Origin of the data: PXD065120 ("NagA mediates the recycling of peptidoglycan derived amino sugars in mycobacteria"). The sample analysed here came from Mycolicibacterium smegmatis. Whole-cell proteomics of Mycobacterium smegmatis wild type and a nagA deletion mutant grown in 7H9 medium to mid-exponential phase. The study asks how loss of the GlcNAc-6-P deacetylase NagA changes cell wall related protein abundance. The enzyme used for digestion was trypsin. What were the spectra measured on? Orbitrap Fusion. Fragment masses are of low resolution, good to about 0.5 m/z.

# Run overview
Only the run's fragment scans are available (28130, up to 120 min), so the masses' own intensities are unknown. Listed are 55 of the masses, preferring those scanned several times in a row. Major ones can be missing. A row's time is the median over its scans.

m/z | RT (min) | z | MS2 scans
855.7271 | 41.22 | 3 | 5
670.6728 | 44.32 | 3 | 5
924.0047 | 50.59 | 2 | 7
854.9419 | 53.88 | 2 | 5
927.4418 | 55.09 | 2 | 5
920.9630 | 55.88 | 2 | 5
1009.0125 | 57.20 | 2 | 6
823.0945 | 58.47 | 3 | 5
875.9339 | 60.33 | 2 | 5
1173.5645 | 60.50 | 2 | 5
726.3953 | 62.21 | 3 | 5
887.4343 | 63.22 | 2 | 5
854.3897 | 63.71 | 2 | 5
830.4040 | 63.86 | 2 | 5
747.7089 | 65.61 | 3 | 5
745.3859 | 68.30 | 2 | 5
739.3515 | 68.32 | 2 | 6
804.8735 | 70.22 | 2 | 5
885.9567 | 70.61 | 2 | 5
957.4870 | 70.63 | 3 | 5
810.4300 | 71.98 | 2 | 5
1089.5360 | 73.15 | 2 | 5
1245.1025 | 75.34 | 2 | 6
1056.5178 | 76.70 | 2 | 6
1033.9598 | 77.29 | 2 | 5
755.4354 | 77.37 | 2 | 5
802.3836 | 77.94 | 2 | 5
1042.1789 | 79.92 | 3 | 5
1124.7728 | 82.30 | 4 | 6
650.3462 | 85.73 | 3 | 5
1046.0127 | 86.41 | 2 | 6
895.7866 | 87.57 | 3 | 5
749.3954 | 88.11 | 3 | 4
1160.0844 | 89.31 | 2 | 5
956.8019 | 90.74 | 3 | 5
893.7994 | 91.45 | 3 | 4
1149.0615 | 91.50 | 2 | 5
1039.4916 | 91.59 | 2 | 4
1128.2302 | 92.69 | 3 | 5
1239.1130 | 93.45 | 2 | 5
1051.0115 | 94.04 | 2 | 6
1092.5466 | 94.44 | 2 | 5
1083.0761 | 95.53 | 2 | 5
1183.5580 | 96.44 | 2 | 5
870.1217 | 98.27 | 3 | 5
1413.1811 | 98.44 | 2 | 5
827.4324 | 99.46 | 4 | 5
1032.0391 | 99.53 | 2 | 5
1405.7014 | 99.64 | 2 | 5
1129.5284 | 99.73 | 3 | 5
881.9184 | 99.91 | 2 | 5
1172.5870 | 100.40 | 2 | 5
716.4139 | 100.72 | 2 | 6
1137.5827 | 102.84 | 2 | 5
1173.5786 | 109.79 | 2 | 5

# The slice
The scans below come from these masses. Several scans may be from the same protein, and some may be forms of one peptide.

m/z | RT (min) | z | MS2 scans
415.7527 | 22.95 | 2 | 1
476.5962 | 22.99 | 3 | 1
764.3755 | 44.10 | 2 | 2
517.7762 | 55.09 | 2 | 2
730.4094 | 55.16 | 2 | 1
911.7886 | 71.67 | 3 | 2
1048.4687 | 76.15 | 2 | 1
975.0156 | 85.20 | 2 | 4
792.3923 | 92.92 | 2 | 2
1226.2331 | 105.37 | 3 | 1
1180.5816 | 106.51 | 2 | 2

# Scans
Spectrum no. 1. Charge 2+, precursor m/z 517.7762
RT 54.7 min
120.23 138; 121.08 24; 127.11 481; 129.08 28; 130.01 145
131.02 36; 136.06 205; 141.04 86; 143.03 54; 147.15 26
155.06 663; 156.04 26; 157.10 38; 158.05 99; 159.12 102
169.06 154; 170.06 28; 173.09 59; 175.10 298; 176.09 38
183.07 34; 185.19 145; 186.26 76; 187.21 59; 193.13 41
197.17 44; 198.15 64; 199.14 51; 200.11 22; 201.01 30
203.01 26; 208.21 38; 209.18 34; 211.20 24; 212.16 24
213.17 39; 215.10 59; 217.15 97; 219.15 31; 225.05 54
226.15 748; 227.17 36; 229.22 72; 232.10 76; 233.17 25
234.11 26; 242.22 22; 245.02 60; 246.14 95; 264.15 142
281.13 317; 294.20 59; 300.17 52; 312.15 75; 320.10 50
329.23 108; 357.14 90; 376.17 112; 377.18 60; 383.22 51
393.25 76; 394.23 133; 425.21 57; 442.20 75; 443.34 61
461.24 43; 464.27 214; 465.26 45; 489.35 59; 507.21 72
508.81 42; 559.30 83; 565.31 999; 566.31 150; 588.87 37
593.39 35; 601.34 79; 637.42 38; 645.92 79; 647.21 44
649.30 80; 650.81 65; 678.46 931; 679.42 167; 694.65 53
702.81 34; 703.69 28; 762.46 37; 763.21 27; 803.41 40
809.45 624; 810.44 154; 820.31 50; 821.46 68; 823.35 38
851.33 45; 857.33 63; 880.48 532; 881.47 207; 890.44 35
Putative IDs:
- GPAMITAFAR, probability 99%
From: Propionyl-CoA carboxylase beta chain (MSMEG_6391, A0R616)
Fragment matches:
mz,ion
120.23,imm(F)
127.11,a2
155.06,b2
157.10,y1-H2O
158.05,y1-NH3
175.10,y1
198.15,a3
208.21,b3-H2O
226.15,b3
246.14,y2
329.23,a4
357.14,b4
376.17,y3-NH3
393.25,y3
464.27,y4
465.26,y4 isotope
565.31,y5
566.31,y5 isotope
678.46,y6
679.42,y6 isotope
809.45,y7
810.44,y7 isotope
880.48,y8
881.47,y8 isotope

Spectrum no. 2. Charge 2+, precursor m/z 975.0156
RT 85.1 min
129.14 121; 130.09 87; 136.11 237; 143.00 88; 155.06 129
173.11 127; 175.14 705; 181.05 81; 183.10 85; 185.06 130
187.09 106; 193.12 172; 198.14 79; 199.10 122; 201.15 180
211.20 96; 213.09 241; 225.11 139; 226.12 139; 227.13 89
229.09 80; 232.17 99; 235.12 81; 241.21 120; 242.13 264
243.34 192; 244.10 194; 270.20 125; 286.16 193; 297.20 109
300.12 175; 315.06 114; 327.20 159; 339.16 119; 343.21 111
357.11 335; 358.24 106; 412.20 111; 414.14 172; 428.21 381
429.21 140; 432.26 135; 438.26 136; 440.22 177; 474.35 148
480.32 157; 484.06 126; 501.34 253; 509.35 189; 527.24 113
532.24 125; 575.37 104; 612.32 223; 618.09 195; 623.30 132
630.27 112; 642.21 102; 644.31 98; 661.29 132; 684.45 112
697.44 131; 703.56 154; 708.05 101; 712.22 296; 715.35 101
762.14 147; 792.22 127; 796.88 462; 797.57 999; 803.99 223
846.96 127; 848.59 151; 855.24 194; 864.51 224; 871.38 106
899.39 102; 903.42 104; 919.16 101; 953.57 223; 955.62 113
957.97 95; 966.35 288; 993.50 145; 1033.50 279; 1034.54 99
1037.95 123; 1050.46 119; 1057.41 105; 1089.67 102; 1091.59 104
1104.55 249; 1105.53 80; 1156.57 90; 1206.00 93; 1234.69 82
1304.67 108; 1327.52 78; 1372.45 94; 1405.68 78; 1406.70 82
Putative IDs:
- IQDAVTSLAWYAELGRR, probability 99%
From: Propionyl-CoA carboxylase beta chain (MSMEG_6391, A0R616)
Fragment matches:
mz,ion
136.11,imm(Y)
175.14,y1
225.11,b2-NH3
242.13,b2
339.16,b3-H2O
357.11,b3
358.24,b3 isotope
428.21,b4
429.21,b4 isotope
501.34,y4
509.35,b5-H2O
527.24,b5
612.32,y5-H2O
618.09,y10²⁺
630.27,y5
697.44,b7-H2O
715.35,b7
796.88,y14²⁺
864.51,y7
899.39,b9
1033.50,y8-NH3
1034.54,y8-NH3 isotope
1050.46,y8
1104.55,y9-NH3
1105.53,y9-NH3 isotope
1234.69,y10
1304.67,y11-NH3
1405.68,y12-NH3
1406.70,y12-NH3 isotope

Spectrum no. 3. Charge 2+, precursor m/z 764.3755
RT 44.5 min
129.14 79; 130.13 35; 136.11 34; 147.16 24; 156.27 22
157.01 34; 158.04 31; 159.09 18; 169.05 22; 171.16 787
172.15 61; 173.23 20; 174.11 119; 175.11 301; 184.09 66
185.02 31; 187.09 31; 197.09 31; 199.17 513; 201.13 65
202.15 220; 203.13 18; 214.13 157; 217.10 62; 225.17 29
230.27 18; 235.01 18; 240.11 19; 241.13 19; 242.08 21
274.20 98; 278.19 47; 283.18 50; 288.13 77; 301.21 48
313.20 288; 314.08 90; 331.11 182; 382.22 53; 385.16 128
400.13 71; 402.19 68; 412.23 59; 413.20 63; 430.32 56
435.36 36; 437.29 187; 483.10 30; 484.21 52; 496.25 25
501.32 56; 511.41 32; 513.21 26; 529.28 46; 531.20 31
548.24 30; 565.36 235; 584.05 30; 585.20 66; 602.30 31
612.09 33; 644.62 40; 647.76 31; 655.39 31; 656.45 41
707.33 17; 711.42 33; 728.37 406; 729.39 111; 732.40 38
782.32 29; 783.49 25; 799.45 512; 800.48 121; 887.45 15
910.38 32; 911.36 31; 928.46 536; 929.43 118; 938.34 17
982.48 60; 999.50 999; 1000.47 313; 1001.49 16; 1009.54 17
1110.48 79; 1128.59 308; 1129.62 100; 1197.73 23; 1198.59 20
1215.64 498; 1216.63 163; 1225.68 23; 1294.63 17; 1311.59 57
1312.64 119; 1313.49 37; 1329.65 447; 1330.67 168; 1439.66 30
Putative IDs:
- VVNSEAEAYQYVR, probability 99%
From: Propionyl-CoA carboxylase beta chain (MSMEG_6391, A0R616)
Fragment matches:
mz,ion
136.11,imm(Y)
171.16,a2
175.11,y1
199.17,b2
274.20,y2
313.20,b3
382.22,b4-H2O
437.29,y3
501.32,a5
511.41,b5-H2O
529.28,b5
548.24,y4-NH3
565.36,y4
728.37,y5
729.39,b7
799.45,y6
910.38,y7-H2O
928.46,y7
929.43,y7 isotope
982.48,y8-NH3
999.50,y8
1000.47,y8 isotope
1110.48,y9-H2O
1128.59,y9
1129.62,y9 isotope
1215.64,y10
1216.63,y10 isotope
1311.59,y11-H2O
1312.64,y11-NH3
1313.49,y11-NH3 isotope
1329.65,y11
1330.67,y11 isotope

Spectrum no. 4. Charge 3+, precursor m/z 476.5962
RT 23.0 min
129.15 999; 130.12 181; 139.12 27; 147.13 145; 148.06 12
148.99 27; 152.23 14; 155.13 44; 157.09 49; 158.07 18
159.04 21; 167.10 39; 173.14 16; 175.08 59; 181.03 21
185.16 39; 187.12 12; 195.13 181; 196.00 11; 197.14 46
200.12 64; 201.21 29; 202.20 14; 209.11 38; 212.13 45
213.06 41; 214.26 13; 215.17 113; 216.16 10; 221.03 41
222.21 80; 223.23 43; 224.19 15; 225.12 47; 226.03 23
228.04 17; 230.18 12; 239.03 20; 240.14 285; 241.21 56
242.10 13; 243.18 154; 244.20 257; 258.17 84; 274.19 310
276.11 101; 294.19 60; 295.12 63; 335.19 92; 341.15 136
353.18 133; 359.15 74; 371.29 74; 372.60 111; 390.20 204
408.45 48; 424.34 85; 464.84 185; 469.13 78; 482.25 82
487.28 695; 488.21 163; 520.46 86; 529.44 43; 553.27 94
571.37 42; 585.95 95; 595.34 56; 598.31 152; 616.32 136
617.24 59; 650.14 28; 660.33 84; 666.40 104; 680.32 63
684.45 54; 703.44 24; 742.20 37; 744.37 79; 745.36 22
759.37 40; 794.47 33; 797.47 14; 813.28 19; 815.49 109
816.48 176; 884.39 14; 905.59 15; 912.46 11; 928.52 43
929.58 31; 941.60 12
Putative IDs:
- EKLELAKEPGGEK, probability 99%
From: Propionyl-CoA carboxylase beta chain (MSMEG_6391, A0R616)
Fragment matches:
mz,ion
129.15,y1-H2O
147.13,y1
167.10,y3²⁺
240.14,b2-H2O
244.20,y5²⁺
258.17,b2
276.11,y2
353.18,b3-H2O or y10³⁺
371.29,b3
372.60,y7²⁺
390.20,y4
408.45,y8²⁺
464.84,y9²⁺
482.25,b4-H2O
487.28,y5
488.21,y5 isotope
529.44,y10²⁺
585.95,y11²⁺
595.34,b5-H2O
598.31,y6-H2O
616.32,y6
617.24,y6 isotope
650.14,y12²⁺
666.40,b6-H2O
684.45,b6
744.37,y7
745.36,y7 isotope
794.47,b7-H2O
815.49,y8
928.52,y9
929.58,y9 isotope

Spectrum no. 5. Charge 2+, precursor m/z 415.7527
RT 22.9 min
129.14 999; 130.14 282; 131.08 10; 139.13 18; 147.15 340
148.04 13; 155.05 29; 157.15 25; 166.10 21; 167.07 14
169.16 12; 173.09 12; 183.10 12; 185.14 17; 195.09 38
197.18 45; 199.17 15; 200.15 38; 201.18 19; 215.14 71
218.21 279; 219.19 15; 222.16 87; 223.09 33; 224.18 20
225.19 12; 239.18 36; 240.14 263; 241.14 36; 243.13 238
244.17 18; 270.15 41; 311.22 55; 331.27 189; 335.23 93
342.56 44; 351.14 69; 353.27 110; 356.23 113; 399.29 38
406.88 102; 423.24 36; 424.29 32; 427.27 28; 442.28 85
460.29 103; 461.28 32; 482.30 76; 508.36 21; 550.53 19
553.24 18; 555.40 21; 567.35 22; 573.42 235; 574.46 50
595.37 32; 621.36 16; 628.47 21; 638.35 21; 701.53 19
Against scan 4, the neutral mass is about 597.28 Da lighter. Recurring here: scan 4's y1. Moved by the same mass: that scan's y8 to 218.21 (y2 here), y9 to 331.27 (y3 here).
Putative IDs:
- EKLELAK, probability 99%
From: Propionyl-CoA carboxylase beta chain (MSMEG_6391, A0R616)
Fragment matches:
mz,ion
129.14,y1-H2O
147.15,y1
200.15,y2-H2O
218.21,y2
240.14,b2-H2O
331.27,y3
353.27,b3-H2O
406.88,prec-H2O²⁺
442.28,y4-H2O
460.29,y4
461.28,y4 isotope
482.30,b4-H2O
555.40,y5-H2O
573.42,y5
574.46,y5 isotope
595.37,b5-H2O

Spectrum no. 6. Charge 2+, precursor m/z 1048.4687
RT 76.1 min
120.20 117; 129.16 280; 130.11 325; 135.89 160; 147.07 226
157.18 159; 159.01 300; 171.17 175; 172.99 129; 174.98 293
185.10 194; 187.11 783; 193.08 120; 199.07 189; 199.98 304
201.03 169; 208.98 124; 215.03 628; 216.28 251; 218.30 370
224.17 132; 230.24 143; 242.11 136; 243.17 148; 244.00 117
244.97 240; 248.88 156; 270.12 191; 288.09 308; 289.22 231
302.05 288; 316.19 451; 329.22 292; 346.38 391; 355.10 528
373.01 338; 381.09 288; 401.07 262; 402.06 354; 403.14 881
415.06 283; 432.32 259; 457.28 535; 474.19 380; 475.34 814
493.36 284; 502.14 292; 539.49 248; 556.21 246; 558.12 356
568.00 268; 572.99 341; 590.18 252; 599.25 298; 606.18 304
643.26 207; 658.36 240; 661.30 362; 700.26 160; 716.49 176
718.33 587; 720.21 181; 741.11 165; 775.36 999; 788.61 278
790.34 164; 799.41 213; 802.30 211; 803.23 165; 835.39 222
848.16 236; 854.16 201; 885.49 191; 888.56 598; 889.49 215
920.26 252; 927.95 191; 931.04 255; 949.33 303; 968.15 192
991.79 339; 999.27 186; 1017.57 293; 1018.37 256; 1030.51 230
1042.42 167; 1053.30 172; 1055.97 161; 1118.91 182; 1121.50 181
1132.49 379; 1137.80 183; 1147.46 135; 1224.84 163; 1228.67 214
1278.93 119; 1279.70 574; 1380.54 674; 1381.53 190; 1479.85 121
Putative IDs:
- DVTGEDVTFDELGGADEQAK, probability 99%
From: Propionyl-CoA carboxylase beta chain (MSMEG_6391, A0R616)
Fragment matches:
mz,ion
120.20,imm(F)
129.16,y1-H2O
147.07,y1
187.11,a2
215.03,b2
218.30,y2
288.09,a3
316.19,b3
329.22,y3-NH3
346.38,y3
355.10,b4-H2O
373.01,b4
474.19,a5
475.34,y4
502.14,b5
590.18,y5
599.25,b6-H2O
643.26,y6-H2O
661.30,y6
700.26,y7-H2O
716.49,b7
718.33,y7
775.36,y8
799.41,b8-H2O
888.56,y9
889.49,y9 isotope
1017.57,y10
1132.49,y11
1279.70,y12
1380.54,y13
1381.53,y13 isotope
1479.85,y14

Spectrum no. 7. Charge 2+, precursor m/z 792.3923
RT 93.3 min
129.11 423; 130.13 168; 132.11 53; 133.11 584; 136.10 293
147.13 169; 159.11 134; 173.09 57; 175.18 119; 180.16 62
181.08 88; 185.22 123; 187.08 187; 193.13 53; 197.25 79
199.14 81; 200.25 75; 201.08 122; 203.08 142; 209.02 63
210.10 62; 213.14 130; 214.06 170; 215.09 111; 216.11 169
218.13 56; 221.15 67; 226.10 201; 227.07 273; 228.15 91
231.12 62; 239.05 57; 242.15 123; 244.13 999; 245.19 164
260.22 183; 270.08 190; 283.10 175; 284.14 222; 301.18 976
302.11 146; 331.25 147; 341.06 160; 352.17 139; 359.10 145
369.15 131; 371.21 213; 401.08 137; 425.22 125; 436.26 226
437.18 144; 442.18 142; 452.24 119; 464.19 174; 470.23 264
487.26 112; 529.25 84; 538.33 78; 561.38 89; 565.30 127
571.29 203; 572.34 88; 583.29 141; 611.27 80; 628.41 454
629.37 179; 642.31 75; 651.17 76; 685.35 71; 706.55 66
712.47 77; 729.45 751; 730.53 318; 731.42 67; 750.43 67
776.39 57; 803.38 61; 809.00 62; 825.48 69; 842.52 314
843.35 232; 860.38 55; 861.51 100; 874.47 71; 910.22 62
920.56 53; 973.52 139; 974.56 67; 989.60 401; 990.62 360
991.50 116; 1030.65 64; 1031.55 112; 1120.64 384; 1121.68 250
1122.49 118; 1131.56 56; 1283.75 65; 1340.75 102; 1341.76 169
Putative IDs:
- DQGYMFITGPDVIK, probability 99%
From: Propionyl-CoA carboxylase beta chain (MSMEG_6391, A0R616)
Fragment matches:
mz,ion
129.11,y1-H2O
136.10,imm(Y)
147.13,y1
216.11,a2
226.10,b2-H2O
227.07,b2-NH3
242.15,y2-H2O
244.13,b2
260.22,y2
283.10,b3-H2O
284.14,b3-NH3
301.18,b3
436.26,a4
464.19,b4
571.29,y5
572.34,y5 isotope
611.27,y6-NH3
628.41,y6
629.37,y6 isotope
642.31,y11²⁺
712.47,y7-NH3
729.45,y7
730.53,y7 isotope
825.48,y8-NH3
842.52,y8
989.60,y9
1120.64,y10
1121.68,y10 isotope
1283.75,y11
1340.75,y12

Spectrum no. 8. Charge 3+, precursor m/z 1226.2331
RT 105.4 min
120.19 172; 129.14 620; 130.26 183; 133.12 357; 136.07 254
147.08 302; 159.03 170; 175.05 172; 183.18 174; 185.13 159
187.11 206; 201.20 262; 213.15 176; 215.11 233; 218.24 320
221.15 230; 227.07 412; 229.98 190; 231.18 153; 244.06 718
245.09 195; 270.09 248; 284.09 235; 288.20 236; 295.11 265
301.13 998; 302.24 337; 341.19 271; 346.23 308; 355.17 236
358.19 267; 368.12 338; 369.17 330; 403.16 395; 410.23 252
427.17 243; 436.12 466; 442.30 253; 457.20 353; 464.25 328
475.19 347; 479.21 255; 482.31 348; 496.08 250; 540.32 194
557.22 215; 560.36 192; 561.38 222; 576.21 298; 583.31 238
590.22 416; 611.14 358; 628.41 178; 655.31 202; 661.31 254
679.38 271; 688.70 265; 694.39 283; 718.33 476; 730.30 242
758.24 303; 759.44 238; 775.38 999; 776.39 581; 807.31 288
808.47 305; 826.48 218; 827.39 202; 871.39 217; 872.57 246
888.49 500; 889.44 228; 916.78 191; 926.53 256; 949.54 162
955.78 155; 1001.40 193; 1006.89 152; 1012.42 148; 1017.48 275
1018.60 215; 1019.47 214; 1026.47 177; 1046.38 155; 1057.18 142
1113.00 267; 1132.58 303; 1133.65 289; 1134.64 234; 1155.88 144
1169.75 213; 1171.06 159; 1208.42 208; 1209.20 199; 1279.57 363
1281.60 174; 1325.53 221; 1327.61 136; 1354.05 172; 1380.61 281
Against scan 6, the neutral mass is about 1580.75 Da heavier. The peaks in common include scan 6's y6, y7, y8, y9, y10, y11, y12 and y13.
Putative IDs:
- DQGYM(ox)FITGPDVIKDVTGEDVTFDELGGADEQAK, probability 99%
From: Propionyl-CoA carboxylase beta chain (MSMEG_6391, A0R616)
Fragment matches:
mz,ion
120.19,imm(F)
129.14,y1-H2O
136.07,imm(Y)
147.08,y1
218.24,y2
227.07,b2-NH3
244.06,b2
284.09,b3-NH3
301.13,b3
346.23,y3
464.25,b4
475.19,y4
590.22,y5
611.14,b5
661.31,y6
718.33,y7
730.30,a6
758.24,b6
775.38,y8
776.39,y8 isotope
871.39,b7
888.49,y9
889.44,y9 isotope
1012.42,b9-NH3
1017.48,y10
1018.60,y10 isotope
1113.00,y21²⁺
1132.58,y11
1279.57,y12
1380.61,y13

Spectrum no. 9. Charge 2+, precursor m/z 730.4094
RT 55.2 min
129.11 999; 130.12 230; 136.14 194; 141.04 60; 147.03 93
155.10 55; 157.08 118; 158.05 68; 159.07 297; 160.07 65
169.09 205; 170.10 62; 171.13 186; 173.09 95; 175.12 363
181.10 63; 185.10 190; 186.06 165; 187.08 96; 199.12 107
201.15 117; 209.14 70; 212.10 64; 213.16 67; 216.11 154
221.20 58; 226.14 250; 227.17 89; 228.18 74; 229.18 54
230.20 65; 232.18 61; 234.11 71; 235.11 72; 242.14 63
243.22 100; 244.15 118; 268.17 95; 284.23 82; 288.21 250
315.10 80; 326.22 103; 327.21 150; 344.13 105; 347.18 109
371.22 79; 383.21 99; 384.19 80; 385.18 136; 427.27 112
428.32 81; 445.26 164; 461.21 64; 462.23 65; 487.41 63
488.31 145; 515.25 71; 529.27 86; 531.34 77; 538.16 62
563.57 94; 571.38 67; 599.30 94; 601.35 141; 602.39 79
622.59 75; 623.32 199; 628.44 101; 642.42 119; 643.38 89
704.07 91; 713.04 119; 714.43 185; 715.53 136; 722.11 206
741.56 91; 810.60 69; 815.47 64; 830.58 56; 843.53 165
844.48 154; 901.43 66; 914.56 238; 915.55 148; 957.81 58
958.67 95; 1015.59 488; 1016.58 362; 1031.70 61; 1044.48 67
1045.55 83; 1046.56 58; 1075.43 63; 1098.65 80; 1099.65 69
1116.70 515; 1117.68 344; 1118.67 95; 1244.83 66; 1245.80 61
Putative IDs:
- TNKTTAELLAELR, probability 99%
From: Propionyl-CoA carboxylase beta chain (MSMEG_6391, A0R616)
Fragment matches:
mz,ion
157.08,y1-H2O
175.12,y1
199.12,b2-NH3
216.11,b2
288.21,y2
326.22,b3-H2O
327.21,b3-NH3
344.13,b3
427.27,b4-H2O
445.26,b4
488.31,y4
529.27,b5-NH3
599.30,b6-H2O
601.35,y5
714.43,y6
843.53,y7
914.56,y8
915.55,y8 isotope
1015.59,y9
1016.58,y9 isotope
1098.65,y10-H2O
1116.70,y10
1117.68,y10 isotope
1244.83,y11
1245.80,y11 isotope

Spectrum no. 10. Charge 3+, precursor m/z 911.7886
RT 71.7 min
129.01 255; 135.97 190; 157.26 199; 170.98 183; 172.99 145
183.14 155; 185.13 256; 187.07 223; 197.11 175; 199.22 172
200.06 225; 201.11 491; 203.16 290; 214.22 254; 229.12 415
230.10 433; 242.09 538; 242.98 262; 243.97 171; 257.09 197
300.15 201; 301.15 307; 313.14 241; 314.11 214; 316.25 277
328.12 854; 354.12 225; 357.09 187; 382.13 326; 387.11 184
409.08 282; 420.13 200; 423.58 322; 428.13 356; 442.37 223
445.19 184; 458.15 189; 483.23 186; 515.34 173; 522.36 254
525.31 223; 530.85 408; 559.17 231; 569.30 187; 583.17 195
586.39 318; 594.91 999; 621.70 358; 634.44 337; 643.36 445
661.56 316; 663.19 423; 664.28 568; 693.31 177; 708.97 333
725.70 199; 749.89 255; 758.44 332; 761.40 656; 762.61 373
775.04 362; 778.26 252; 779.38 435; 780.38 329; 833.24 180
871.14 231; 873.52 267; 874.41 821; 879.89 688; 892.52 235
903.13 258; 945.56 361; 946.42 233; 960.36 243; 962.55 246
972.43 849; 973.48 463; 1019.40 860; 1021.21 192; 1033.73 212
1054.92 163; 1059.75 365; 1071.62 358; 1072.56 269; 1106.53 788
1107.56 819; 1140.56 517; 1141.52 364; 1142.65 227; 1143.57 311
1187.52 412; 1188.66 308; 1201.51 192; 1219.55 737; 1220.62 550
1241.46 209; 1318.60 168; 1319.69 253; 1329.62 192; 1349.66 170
Putative IDs:
- VDGHPVGVIANQPMVLSGAIDNEASDK, probability 99%
From: Propionyl-CoA carboxylase beta chain (MSMEG_6391, A0R616)
Fragment matches:
mz,ion
129.01,y1-H2O
187.07,a2
197.11,b2-H2O
409.08,b4
420.13,y4
663.19,y6
725.70,y14²⁺
761.40,b8
778.26,y7
874.41,b9
945.56,b10
946.42,b10 isotope
962.55,y9
1019.40,y10
1106.53,y11
1187.52,b12
1188.66,b12 isotope
1201.51,y12-H2O
1219.55,y12
1220.62,y12 isotope
1318.60,y13

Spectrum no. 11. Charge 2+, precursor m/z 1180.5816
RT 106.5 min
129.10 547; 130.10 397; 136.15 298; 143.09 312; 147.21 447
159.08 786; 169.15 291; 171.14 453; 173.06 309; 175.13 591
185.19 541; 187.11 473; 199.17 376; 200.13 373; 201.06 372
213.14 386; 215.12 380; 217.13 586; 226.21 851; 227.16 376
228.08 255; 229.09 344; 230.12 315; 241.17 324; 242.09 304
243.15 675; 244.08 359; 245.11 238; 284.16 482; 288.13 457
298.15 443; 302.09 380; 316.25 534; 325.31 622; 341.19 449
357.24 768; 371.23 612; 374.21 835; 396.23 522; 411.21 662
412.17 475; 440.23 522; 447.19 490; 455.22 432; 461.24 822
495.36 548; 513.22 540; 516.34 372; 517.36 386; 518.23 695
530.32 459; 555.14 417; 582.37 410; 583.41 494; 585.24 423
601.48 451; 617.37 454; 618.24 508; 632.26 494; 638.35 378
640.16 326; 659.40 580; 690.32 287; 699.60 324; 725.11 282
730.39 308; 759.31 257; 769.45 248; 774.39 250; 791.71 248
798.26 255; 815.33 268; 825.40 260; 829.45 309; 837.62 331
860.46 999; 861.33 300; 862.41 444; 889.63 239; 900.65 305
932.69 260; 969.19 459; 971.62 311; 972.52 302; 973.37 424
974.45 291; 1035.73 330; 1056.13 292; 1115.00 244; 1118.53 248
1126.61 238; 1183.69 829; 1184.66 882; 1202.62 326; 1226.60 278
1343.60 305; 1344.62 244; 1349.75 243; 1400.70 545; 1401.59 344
Putative IDs:
- LMEWVAMVGC(cam)PIIGINDSAGAR, probability 99%
From: Propionyl-CoA carboxylase beta chain (MSMEG_6391, A0R616)
Fragment matches:
mz,ion
159.08,imm(W)
175.13,y1
217.13,a2
245.11,b2
374.21,y4 or b3
461.24,y5
659.40,b5
690.32,y7
730.39,b6
860.46,y9
1183.69,y12
1343.60,y13
1344.62,y13 isotope
1400.70,y14
1401.59,y14 isotope

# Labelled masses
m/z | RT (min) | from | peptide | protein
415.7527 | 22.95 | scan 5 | EKLELAK | Propionyl-CoA carboxylase beta chain (A0R616)
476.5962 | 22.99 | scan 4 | EKLELAKEPGGEK | Propionyl-CoA carboxylase beta chain (A0R616)
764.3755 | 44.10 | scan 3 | VVNSEAEAYQYVR | Propionyl-CoA carboxylase beta chain (A0R616)
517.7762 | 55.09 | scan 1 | GPAMITAFAR | Propionyl-CoA carboxylase beta chain (A0R616)
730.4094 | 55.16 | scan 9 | TNKTTAELLAELR | Propionyl-CoA carboxylase beta chain (A0R616)
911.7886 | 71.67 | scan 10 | VDGHPVGVIANQPMVLSGAIDNEASDK | Propionyl-CoA carboxylase beta chain (A0R616)
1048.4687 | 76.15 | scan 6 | DVTGEDVTFDELGGADEQAK | Propionyl-CoA carboxylase beta chain (A0R616)
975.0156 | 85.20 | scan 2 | IQDAVTSLAWYAELGRR | Propionyl-CoA carboxylase beta chain (A0R616)
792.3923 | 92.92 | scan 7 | DQGYMFITGPDVIK | Propionyl-CoA carboxylase beta chain (A0R616)
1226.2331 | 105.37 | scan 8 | DQGYM(ox)FITGPDVIKDVTGEDVTFDELGGADEQAK | Propionyl-CoA carboxylase beta chain (A0R616)
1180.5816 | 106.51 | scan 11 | LMEWVAMVGC(cam)PIIGINDSAGAR | Propionyl-CoA carboxylase beta chain (A0R616)

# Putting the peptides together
- Scans 1, 2, 3, 4, 5, 6, 7, 8, 9, 10 and 11: 11 peptides of Propionyl-CoA carboxylase beta chain (MSMEG_6391, A0R616). These scans cover residues 2-27, 111-149, 186-219, 226-238 and 305-341 of its 517 residues.